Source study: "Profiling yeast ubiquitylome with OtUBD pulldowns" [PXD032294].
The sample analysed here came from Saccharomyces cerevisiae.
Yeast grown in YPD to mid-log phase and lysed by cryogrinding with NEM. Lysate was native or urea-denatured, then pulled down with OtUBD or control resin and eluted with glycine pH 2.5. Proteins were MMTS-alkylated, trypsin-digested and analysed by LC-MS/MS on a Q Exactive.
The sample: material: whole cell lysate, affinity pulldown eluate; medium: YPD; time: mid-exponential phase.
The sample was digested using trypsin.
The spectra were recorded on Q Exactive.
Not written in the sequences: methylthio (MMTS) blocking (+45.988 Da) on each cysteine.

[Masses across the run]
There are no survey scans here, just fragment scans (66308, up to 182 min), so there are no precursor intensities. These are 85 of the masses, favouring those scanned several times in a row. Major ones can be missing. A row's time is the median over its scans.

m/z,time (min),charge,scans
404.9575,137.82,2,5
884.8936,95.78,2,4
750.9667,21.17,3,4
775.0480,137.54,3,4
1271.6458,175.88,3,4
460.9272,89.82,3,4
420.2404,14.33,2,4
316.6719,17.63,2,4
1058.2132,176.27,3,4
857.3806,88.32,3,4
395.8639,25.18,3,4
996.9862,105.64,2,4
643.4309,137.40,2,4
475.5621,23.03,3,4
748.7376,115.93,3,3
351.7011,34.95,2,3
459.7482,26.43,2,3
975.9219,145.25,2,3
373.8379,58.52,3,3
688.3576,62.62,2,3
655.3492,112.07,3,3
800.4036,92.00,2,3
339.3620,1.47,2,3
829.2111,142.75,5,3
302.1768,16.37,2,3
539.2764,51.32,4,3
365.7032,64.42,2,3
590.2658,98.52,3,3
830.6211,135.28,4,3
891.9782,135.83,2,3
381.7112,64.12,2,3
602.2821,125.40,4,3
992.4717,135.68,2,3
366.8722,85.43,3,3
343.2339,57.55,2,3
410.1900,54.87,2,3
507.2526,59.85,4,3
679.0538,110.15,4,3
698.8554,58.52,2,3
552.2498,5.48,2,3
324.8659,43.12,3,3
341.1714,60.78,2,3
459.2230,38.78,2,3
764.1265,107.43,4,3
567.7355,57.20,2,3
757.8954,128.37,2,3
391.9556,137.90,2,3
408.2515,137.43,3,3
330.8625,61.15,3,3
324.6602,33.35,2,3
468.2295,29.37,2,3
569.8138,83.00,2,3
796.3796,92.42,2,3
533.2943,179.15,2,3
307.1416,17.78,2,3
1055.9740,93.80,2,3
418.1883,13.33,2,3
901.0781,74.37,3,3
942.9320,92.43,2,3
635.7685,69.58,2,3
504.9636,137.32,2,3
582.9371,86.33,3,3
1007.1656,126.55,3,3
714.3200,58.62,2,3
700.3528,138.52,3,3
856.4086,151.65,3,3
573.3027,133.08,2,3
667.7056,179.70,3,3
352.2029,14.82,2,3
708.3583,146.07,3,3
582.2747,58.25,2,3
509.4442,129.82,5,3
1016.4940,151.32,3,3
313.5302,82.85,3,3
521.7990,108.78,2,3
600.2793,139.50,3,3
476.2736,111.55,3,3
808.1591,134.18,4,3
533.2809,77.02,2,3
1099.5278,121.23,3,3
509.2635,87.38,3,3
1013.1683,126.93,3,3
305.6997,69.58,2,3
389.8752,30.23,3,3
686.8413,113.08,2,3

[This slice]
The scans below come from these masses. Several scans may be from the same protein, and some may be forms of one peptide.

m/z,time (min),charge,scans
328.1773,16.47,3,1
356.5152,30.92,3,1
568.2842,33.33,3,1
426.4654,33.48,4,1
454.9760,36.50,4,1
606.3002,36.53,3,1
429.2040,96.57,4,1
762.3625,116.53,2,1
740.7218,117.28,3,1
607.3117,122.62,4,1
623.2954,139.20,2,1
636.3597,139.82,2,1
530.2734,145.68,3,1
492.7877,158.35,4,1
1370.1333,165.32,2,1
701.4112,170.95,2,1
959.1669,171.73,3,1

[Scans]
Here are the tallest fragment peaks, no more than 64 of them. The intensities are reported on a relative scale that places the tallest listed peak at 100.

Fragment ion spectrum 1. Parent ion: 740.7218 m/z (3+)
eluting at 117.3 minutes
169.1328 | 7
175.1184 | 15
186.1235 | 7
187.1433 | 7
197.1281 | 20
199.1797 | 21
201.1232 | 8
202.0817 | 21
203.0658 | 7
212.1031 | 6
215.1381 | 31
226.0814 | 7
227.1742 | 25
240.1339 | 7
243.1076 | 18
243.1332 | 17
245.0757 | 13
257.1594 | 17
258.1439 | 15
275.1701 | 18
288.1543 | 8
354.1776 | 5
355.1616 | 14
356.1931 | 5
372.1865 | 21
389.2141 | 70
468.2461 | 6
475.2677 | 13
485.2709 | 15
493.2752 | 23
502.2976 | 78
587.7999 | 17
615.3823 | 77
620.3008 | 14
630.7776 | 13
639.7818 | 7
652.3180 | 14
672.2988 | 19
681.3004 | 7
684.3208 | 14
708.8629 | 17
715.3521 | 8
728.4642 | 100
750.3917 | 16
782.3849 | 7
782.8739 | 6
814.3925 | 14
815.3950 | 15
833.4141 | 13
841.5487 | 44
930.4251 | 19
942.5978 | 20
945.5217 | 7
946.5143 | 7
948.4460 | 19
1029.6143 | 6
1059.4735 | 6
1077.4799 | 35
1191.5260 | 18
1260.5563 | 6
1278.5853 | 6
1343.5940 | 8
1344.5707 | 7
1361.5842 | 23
Interpreted peaks:
199.1797	int. LI-28
202.0817	int. NS
212.1031	int. PN
215.1381	a2
227.1742	int. LI
243.1076	int. NQ
243.1332	b2
245.0757	int. ED
257.1594	y2-18
258.1439	y2-17
275.1701	y2
356.1931	int. LNQ
372.1865	y3-17
389.2141	y3
475.2677	b4-18
485.2709	y4-17
493.2752	b4
502.2976	y4
615.3823	y5
630.7776	b11-18(2+)
639.7818	b11(2+)
681.3004	b12-18(2+)
728.4642	y6
815.3950	b7-18
833.4141	b7
841.5487	y7
930.4251	b8-18
942.5978	y8
948.4460	b8
1059.4735	b9-18
1077.4799	b9
1191.5260	b10
1260.5563	b11-18
1361.5842	b12-18
Top hit: ELIHPNEDENSTLLILNQK
Assignment confidence: 99%
Protein: Thiamine pyrophosphokinase (THI80, P35202)

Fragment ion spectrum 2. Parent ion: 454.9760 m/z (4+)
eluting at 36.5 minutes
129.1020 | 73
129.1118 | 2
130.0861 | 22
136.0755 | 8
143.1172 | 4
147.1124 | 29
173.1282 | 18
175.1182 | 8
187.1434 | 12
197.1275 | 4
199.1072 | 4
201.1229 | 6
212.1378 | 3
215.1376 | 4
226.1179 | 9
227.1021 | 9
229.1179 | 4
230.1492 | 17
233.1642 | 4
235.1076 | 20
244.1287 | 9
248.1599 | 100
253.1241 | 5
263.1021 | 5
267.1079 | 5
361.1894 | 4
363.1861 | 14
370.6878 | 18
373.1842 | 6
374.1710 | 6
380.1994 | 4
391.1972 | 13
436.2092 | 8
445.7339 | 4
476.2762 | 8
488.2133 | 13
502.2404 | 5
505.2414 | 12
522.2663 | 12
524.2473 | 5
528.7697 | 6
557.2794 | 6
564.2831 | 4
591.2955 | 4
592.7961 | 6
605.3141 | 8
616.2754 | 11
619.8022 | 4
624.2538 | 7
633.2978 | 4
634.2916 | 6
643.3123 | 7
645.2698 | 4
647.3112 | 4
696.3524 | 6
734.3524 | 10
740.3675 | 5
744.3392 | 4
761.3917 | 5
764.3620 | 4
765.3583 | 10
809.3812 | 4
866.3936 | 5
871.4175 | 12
Interpreted peaks:
129.1020	y1-18
130.0861	y1-17
147.1124	y1
201.1229	int. ID-28
226.1179	b2-18
227.1021	b2-17
229.1179	int. ID
230.1492	y2-18
235.1076	int. DF-28
244.1287	b2
248.1599	y2
253.1241	b4(2+)
263.1021	int. DF
267.1079	int. HE
363.1861	y3
373.1842	b3-18
374.1710	b3-17
391.1972	b3
436.2092	y7(2+)
476.2762	y4
488.2133	b4-17
505.2414	b4
557.2794	y8(2+)
592.7961	y9(2+)
605.3141	y5
616.2754	b5-17
633.2978	b5
734.3524	y6
871.4175	y7
Top hit: KDFNQAK[GG]HEEIDTK
Assignment confidence: 90%
Protein: Small ribosomal subunit protein eS10B (RPS10B, P46784) (or a close relative)

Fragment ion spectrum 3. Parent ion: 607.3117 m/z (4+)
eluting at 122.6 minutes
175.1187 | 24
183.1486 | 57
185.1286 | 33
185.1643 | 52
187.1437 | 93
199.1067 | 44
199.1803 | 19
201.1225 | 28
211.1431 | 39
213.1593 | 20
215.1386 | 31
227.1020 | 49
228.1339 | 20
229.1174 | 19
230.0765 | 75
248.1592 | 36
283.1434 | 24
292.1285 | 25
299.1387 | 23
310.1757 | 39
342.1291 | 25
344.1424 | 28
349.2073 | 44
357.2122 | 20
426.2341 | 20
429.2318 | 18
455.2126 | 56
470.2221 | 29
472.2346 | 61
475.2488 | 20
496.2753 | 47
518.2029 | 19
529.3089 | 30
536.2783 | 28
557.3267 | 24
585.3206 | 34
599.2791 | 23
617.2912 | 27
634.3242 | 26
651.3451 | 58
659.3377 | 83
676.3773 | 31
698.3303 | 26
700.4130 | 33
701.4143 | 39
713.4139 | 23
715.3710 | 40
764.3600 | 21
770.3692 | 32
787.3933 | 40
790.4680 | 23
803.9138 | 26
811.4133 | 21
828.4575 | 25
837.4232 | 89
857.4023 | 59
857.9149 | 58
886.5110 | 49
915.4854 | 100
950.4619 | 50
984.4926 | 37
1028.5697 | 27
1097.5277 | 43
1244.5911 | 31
Interpreted peaks:
211.1431	b2-17
248.1592	y2
342.1291	int. PED
344.1424	int. VED
349.2073	y3
357.2122	b3
455.2126	b4-17
470.2221	int. KPED
472.2346	b4
496.2753	y4
557.3267	a5
585.3206	b5
617.2912	int. PEDKF
659.3377	y5
713.4139	b6
764.3600	int. PEDKFF
770.3692	y6-17
787.3933	y6
811.4133	b13-18(2+)
857.4023	y13(2+)
950.4619	y7
1097.5277	y8
1244.5911	y9
Top hit: KVEDIKPEDKFFYQYFTTK
Assignment confidence: 99%
Protein: Ribosome biogenesis protein MAK21 (MAK21, Q12176)

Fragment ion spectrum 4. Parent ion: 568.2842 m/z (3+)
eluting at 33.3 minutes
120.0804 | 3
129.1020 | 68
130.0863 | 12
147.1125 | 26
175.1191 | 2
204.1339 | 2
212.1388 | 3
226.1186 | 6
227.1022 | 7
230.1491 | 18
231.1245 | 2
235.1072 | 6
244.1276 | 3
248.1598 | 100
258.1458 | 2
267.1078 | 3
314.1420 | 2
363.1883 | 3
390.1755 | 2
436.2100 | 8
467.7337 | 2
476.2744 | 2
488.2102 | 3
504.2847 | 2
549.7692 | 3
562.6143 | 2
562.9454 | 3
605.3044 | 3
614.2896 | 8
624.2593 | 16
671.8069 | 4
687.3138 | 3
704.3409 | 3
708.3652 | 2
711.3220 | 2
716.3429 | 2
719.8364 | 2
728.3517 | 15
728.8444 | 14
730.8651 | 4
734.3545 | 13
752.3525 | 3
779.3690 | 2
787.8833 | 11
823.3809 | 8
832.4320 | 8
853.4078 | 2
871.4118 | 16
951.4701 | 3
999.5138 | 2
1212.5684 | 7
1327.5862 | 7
Compared with scan 2, this peptide measures about 114.04 Da lighter. The peaks in common include that scan's y1, y2, y3, y4, y5, y6, y7 and y7(2+).
Interpreted peaks:
120.0804	F immonium
129.1020	y1-18
130.0863	y1-17
147.1125	y1
226.1186	b2-18
227.1022	b2-17
230.1491	y2-18
244.1276	b2
248.1598	y2
267.1078	int. HE
363.1883	y3
390.1755	int. FNQ
436.2100	y7(2+)
476.2744	y4
488.2102	b4-17
549.7692	b9(2+)
562.6143	p-17(3+)
562.9454	p-17(3+) iso1
605.3044	y5
614.2896	b10(2+)
687.3138	b6-17
704.3409	b6
716.3429	y6-18
719.8364	b12-17(2+)
728.3517	b12(2+)
734.3545	y6
779.3690	y13-17(2+)
787.8833	y13(2+)
832.4320	b7
853.4078	y7-18
871.4118	y7
951.4701	b8-18
999.5138	y8
Top hit: KDFNQAKHEEIDTK
Assignment confidence: 99%
Protein: Small ribosomal subunit protein eS10B (RPS10B, P46784) (or a close relative)

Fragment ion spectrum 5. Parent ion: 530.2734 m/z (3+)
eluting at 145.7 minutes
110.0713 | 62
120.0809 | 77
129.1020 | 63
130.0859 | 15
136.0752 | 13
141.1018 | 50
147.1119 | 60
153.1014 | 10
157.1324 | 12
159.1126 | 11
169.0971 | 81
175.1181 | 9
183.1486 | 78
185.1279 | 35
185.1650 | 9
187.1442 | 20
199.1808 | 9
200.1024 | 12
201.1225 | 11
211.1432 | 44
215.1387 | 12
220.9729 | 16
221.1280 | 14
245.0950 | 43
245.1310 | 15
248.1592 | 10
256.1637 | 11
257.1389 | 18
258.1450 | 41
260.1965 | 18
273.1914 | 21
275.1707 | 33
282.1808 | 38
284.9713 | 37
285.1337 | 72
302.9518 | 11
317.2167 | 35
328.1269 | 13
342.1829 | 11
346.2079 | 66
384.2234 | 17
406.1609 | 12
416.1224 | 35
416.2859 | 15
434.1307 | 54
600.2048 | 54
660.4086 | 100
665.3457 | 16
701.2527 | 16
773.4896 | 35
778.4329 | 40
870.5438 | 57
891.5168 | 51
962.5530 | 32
Interpreted peaks:
110.0713	H immonium
120.0809	F immonium
129.1020	y1-18
130.0859	y1-17
147.1119	y1
159.1126	y3(2+)
183.1486	int. PI-28
211.1432	int. PI
245.1310	int. IM
257.1389	a2
260.1965	y2
285.1337	b2
317.2167	y3
342.1829	int. PIM
416.1224	b3-18
416.2859	y4
434.1307	b3
600.2048	b5-18
660.4086	y6
701.2527	b6-18
773.4896	y7
870.5438	y8
Top hit: HFCPSTPIMLVGLK
Assignment confidence: 99%
Protein: GTP-binding protein RHO4 (RHO4, Q00246)

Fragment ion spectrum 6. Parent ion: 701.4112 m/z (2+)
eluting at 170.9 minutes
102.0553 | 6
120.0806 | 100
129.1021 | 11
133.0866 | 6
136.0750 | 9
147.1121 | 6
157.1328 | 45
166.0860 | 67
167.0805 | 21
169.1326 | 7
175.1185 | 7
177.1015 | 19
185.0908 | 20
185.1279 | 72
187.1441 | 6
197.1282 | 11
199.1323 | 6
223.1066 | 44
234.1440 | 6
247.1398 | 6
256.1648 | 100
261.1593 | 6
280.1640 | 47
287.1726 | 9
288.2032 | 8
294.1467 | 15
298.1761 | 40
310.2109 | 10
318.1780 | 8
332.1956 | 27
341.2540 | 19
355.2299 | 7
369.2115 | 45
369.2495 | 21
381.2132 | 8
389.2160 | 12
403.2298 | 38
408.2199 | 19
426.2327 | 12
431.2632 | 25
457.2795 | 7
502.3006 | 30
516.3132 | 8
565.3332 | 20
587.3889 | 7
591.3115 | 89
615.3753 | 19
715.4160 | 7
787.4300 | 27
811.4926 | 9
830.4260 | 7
Interpreted peaks: no ion series assigned
Top hit: no peptide assigned

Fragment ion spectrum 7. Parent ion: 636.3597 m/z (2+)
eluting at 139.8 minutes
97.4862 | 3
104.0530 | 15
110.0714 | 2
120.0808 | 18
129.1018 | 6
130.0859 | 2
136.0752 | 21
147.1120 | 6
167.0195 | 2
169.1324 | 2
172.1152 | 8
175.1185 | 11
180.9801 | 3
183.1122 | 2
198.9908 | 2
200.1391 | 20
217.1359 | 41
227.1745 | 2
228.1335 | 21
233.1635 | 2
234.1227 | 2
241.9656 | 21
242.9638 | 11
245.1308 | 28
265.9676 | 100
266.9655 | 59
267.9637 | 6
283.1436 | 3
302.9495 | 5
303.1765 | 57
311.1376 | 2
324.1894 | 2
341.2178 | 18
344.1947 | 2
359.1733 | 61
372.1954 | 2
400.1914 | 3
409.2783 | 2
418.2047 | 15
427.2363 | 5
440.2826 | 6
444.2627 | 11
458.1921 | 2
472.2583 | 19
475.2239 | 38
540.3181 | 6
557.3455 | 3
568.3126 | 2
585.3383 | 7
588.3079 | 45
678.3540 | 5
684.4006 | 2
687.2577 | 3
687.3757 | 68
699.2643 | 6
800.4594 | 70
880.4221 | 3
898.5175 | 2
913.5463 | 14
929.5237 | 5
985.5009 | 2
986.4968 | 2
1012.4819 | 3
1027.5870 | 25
Interpreted peaks:
120.0808	F immonium
129.1018	y1-18
130.0859	y1-17
147.1120	y1
234.1227	a2
344.1947	y6(2+)
359.1733	b3
444.2627	a4
472.2583	b4
557.3455	a5
568.3126	b5-17
585.3383	b5
687.3757	y6
800.4594	y7
913.5463	y8
Top hit: NFPILSNKNPK
Assignment confidence: 90%
Protein: GLC7-interacting protein 2 (GIP2, P40036)

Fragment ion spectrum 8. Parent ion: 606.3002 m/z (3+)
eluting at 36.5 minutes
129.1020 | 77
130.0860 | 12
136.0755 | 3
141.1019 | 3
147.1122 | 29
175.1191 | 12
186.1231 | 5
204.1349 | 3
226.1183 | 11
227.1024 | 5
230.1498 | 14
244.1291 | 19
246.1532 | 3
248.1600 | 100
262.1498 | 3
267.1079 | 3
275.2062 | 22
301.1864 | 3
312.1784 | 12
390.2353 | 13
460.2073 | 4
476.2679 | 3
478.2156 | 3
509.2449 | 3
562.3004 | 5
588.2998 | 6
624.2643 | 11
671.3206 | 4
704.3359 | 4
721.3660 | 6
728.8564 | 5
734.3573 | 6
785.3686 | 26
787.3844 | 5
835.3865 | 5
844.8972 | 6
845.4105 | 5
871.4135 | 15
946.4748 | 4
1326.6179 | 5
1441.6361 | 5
Same neutral mass as scan 2, in a different charge state and at about the same time. Recurring here: that scan's b2, y1, y2, y4, y6 and y7.
Interpreted peaks:
129.1020	y1-18
130.0860	y1-17
147.1122	y1
226.1183	b2-18
227.1024	b2-17
230.1498	y2-18
244.1291	b2
248.1600	y2
267.1079	int. HE
476.2679	y4
509.2449	int. K[GG]HE
704.3359	b6
734.3573	y6
785.3686	b12(2+)
787.3844	y12(2+)
844.8972	y13(2+)
871.4135	y7
946.4748	b7
Top hit: KDFNQAK[GG]HEEIDTK
Assignment confidence: 90%
Protein: Small ribosomal subunit protein eS10B (RPS10B, P46784) (or a close relative)

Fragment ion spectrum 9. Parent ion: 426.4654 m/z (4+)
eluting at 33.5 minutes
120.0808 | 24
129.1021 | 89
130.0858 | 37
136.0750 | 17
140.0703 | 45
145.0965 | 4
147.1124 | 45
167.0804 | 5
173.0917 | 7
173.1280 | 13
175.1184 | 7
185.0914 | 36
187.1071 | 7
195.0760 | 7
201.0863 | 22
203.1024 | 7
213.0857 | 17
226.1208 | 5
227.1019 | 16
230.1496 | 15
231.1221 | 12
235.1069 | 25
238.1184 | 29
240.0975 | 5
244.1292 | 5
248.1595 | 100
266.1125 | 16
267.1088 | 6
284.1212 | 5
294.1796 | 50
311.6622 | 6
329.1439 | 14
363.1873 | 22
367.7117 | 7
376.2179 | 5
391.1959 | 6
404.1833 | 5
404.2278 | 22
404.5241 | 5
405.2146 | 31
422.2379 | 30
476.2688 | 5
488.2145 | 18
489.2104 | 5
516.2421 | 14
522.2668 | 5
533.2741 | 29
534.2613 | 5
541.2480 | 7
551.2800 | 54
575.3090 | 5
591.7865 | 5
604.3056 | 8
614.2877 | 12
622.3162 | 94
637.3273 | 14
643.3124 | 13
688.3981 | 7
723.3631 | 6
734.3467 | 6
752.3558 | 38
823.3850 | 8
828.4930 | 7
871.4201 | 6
Same neutral mass as scan 4, in a different charge state and at about the same time. The peaks in common include that scan's b2, b10(2+), y1, y2, y3, y4, y6 and y7.
Interpreted peaks:
120.0808	F immonium
129.1021	y1-18
130.0858	y1-17
147.1124	y1
173.0917	y3-18(2+)
226.1208	b2-18
227.1019	b2-17
230.1496	y2-18
244.1292	b2
248.1595	y2
363.1873	y3
391.1959	b3
476.2688	y4
488.2145	b4-17
541.2480	b9-17(2+)
614.2877	b10(2+)
734.3467	y6
871.4201	y7
Top hit: KDFNQAKHEEIDTK
Assignment confidence: 99%
Protein: Small ribosomal subunit protein eS10B (RPS10B, P46784) (or a close relative)
Probably co-isolated: ETAEQFK/2 at m/z 426.71, with y2 294.1796, y3 422.2379, y4 551.2800, y5 622.3162, y6 723.3631

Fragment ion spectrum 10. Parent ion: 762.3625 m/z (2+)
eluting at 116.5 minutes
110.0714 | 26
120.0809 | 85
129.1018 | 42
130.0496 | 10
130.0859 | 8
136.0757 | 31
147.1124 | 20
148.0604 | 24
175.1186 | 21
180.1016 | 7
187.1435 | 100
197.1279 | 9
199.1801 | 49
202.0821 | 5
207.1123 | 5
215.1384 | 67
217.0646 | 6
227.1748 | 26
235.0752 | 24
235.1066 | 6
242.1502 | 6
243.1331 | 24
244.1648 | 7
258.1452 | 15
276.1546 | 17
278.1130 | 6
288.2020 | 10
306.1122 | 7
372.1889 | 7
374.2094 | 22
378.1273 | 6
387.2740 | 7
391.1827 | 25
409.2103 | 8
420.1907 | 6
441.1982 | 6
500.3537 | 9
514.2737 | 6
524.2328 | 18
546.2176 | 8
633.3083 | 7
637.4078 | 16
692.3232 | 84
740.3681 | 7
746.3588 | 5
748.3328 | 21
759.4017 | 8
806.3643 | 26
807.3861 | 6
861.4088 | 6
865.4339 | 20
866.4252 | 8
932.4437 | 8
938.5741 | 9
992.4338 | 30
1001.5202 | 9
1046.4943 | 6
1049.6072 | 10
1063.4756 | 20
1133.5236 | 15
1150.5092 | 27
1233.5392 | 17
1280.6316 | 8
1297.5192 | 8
Interpreted peaks:
120.0809	F immonium
129.1018	y1-18
130.0859	y1-17
147.1124	y1
199.1801	a2
227.1748	b2
306.1122	int. M[Oxidation]SA
374.2094	b3
378.1273	int. DFD
409.2103	y3
524.2328	y4
546.2176	int. PADFD
692.3232	y6
806.3643	y7
992.4338	y8
1063.4756	y9
1150.5092	y10
Top hit: IIM[Oxidation]SAWNPADFDK
Assignment confidence: 99%
Protein: Thymidylate synthase (CDC21, P06785)

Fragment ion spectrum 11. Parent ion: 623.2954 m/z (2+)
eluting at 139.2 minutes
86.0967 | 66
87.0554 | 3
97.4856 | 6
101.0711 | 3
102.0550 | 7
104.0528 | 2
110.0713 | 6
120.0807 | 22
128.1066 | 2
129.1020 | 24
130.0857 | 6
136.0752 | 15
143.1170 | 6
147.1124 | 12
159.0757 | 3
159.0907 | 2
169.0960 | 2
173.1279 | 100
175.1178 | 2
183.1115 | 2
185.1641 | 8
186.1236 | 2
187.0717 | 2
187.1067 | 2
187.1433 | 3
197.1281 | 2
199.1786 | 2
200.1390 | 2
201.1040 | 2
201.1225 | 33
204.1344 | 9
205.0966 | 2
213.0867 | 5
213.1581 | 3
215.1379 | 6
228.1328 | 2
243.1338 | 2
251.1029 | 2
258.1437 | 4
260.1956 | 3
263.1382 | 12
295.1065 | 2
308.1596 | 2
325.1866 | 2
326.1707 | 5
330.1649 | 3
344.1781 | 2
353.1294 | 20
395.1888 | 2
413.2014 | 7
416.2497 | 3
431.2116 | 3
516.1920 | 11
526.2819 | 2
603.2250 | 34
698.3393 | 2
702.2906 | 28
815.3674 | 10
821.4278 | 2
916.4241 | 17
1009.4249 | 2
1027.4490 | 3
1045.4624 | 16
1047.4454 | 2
Interpreted peaks:
86.0967	L/I immonium
102.0550	E immonium
129.1020	y1-18
130.0857	y1-17
136.0752	Y immonium
147.1124	y1
173.1279	a2
183.1115	b2-18
185.1641	int. LV-28
186.1236	y2-18
187.1067	y2-17
187.1433	int. TL-28
197.1281	int. TL-18
201.1225	b2
204.1344	y2
213.1581	int. LV
215.1379	int. TL
243.1338	int. LE
251.1029	int. SY
326.1707	int. LET-18
330.1649	b3
344.1781	int. LET
353.1294	y3
413.2014	b4-18
431.2116	b4
516.1920	y4
526.2819	b5-18
603.2250	y5
702.2906	y6
815.3674	y7
916.4241	y8
1027.4490	y9-18
1045.4624	y9
Top hit: SLETLVSYCGK
Assignment confidence: 99%
Protein: Ribosome biogenesis protein MAK21 (MAK21, Q12176)

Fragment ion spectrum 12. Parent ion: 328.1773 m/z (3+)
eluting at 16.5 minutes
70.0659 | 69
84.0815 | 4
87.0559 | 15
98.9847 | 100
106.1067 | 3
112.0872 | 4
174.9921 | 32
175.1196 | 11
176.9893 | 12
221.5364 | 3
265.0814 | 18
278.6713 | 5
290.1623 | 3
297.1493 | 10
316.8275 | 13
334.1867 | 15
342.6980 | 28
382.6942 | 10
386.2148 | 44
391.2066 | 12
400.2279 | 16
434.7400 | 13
Interpreted peaks:
70.0659	P immonium
87.0559	a1
112.0872	R-17 immonium
175.1196	y1
278.6713	y4(2+)
290.1623	y7(3+)
334.1867	y5-17(2+)
342.6980	y5(2+)
386.2148	y6(2+)
400.2279	y3
434.7400	y7(2+)
Top hit: NPSQRPQR
Assignment confidence: 99%
Protein: Small ribosomal subunit protein eS10B (RPS10B, P46784)

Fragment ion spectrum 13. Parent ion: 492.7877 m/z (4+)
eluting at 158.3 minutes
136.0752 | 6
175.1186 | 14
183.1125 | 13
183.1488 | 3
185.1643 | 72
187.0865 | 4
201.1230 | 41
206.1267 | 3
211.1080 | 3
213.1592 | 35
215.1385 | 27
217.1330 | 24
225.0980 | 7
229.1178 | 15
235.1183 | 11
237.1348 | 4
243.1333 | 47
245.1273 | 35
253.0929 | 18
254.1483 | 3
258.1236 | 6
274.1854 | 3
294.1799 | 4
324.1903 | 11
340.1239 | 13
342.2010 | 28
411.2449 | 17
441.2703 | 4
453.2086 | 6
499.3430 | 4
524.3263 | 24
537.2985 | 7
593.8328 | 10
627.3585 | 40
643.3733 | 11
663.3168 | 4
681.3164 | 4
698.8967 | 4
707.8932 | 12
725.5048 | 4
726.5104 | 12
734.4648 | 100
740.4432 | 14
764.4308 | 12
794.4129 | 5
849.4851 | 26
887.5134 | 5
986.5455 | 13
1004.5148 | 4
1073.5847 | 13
Interpreted peaks:
175.1186	y1
183.1125	int. LS-18
185.1643	a2
201.1230	int. LS
206.1267	y3(2+)
211.1080	int. EV-18
213.1592	b2
215.1385	int. LE-28
225.0980	int. SH
229.1178	int. EV
237.1348	int. HV
243.1333	int. LE
253.0929	int. HD
274.1854	y2
324.1903	b3-18
340.1239	int. SHD
342.2010	b3
411.2449	y3
441.2703	b4
453.2086	int. LSHD
524.3263	y4
537.2985	y9(2+)
593.8328	y10(2+)
643.3733	y11(2+)
698.8967	y12-18(2+)
707.8932	y12(2+)
734.4648	y6
764.4308	y13(2+)
849.4851	y7
986.5455	y8
1073.5847	y9
Top hit: VLEVLEVLSHDPIIHVR
Assignment confidence: 99%
Protein: Ribosome biogenesis protein MAK21 (MAK21, Q12176)

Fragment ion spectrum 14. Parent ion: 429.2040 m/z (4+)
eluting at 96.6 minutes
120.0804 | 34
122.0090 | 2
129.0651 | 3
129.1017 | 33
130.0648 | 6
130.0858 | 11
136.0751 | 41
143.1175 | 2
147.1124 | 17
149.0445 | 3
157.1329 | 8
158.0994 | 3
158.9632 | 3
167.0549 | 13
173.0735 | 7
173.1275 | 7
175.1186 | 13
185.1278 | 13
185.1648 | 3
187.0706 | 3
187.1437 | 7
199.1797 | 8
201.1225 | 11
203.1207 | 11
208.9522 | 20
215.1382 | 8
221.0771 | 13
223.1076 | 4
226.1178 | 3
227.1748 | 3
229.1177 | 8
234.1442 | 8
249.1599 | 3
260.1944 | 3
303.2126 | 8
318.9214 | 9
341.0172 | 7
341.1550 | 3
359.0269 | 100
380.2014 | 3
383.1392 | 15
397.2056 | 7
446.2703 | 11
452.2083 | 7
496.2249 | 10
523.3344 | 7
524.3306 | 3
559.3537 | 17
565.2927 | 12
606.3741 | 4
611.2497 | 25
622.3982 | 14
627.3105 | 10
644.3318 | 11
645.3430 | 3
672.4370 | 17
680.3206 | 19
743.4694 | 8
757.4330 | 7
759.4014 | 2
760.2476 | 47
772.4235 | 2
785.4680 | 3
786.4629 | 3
Interpreted peaks:
136.0751	Y immonium
175.1186	y1
226.1178	b2-17
303.2126	y2
397.2056	y6(2+)
452.2083	y3
565.2927	y4
680.3206	y5
Top hit: NKEEEQYLDLCKR
Assignment confidence: 99%
Protein: Thymidylate synthase (CDC21, P06785)

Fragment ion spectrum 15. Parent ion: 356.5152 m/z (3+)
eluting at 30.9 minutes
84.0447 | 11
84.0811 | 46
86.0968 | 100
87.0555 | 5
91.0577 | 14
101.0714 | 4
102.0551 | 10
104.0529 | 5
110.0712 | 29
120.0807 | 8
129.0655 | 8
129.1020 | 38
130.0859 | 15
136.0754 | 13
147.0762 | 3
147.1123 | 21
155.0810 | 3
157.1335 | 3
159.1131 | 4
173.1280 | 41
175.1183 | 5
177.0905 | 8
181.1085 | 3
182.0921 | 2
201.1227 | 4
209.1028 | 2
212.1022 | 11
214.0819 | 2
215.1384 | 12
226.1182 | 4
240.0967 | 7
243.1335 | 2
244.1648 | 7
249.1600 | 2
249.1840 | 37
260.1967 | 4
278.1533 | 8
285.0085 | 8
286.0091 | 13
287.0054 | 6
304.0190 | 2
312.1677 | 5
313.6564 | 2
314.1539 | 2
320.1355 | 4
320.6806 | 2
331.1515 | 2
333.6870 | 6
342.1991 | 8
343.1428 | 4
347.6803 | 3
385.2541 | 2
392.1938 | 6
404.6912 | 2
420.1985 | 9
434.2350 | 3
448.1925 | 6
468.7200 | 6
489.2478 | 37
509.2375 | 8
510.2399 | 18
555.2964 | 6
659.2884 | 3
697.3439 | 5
Interpreted peaks:
84.0447	E-18 immonium
84.0811	K-17 immonium
86.0968	L/I immonium
87.0555	N immonium
101.0714	Q immonium
102.0551	E immonium
104.0529	M immonium
110.0712	H immonium
129.1020	y1-18
130.0859	y1-17
147.1123	y1
215.1384	a2
243.1335	b2
278.1533	y2
313.6564	y5(2+)
343.1428	int. PNM
392.1938	y3
404.6912	y7-17(2+)
420.1985	int. AHPN
468.7200	y8-18(2+)
489.2478	y4
697.3439	y6
Top hit: LEQAHPNMK
Assignment confidence: 99%
Protein: Ribosome biogenesis protein MAK21 (MAK21, Q12176)

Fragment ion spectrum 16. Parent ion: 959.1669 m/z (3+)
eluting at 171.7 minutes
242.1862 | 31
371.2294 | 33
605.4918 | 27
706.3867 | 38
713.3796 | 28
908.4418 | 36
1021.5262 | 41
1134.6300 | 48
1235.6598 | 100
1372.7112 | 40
Interpreted peaks:
242.1862	b2
371.2294	b3
706.3867	y6
713.3796	b6
908.4418	y8
1021.5262	y9
1134.6300	y10
1235.6598	y11
1372.7112	y12
Top hit: LKENIDEVFETAIHTLLSDSLYAPR isolated at M+1
Assignment confidence: 90%
Protein: GTP-binding protein RHO4 (RHO4, Q00246)

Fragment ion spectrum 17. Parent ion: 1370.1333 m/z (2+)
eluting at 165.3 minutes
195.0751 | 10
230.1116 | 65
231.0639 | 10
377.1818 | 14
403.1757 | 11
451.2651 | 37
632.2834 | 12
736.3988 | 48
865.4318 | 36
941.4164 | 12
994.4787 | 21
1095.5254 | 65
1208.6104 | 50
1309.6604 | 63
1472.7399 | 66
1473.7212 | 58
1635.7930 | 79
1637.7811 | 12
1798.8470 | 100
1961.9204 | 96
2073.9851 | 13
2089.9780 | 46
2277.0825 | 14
Interpreted peaks:
230.1116	b2
377.1818	b3
451.2651	y3
632.2834	b5-18
736.3988	y6
865.4318	y7
941.4164	b7
994.4787	y8
1095.5254	y9
1208.6104	y10
1309.6604	y11
1472.7399	y12
1635.7930	y13
1798.8470	y14
1961.9204	y15
2089.9780	y16
Top hit: TQFSWQYYYYTLTEEGVEYLR
Assignment confidence: 99%
Protein: Small ribosomal subunit protein eS10B (RPS10B, P46784) (or a close relative)

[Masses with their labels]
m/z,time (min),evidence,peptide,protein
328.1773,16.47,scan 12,NPSQRPQR,RPS10B
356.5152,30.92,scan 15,LEQAHPNMK,MAK21
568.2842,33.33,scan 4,KDFNQAKHEEIDTK,RPS10B (or a close relative)
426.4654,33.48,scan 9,KDFNQAKHEEIDTK,RPS10B (or a close relative)
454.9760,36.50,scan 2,KDFNQAK[GG]HEEIDTK,RPS10B (or a close relative)
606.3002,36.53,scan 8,KDFNQAK[GG]HEEIDTK,RPS10B (or a close relative)
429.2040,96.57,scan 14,NKEEEQYLDLCKR,CDC21
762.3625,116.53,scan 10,IIM[Oxidation]SAWNPADFDK,CDC21
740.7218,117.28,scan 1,ELIHPNEDENSTLLILNQK,THI80
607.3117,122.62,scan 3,KVEDIKPEDKFFYQYFTTK,MAK21
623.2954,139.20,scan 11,SLETLVSYCGK,MAK21
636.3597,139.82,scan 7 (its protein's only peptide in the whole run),NFPILSNKNPK,GIP2 (rests on one peptide)
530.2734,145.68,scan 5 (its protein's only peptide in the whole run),HFCPSTPIMLVGLK,RHO4 (rests on one peptide)
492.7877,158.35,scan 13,VLEVLEVLSHDPIIHVR,MAK21
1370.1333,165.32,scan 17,TQFSWQYYYYTLTEEGVEYLR,RPS10B (or a close relative)
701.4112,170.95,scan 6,unknown,-
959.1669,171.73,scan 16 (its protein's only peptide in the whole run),LKENIDEVFETAIHTLLSDSLYAPR isolated at M+1,RHO4 (rests on one peptide)

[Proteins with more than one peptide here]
- Scans 2, 4, 8, 9, 12 and 17: 3 peptides of Small ribosomal subunit protein eS10B (RPS10B, P46784). These scans cover residues 25-38, 57-77 and 96-103 of its 105 residues. 2 of the peptides could also come from a close relative.
- Scans 3, 11, 13 and 15: 4 peptides of Ribosome biogenesis protein MAK21 (MAK21, Q12176). These scans cover residues 304-314, 375-391, 438-446 and 842-860 of its 1025 residues.
- Scans 5 and 16: 2 peptides of GTP-binding protein RHO4 (RHO4, Q00246). These scans cover residues 173-186 and 223-247 of its 291 residues.
- Scans 10 and 14: 2 peptides of Thymidylate synthase (CDC21, P06785). These scans cover residues 7-19 and 159-171 of its 304 residues.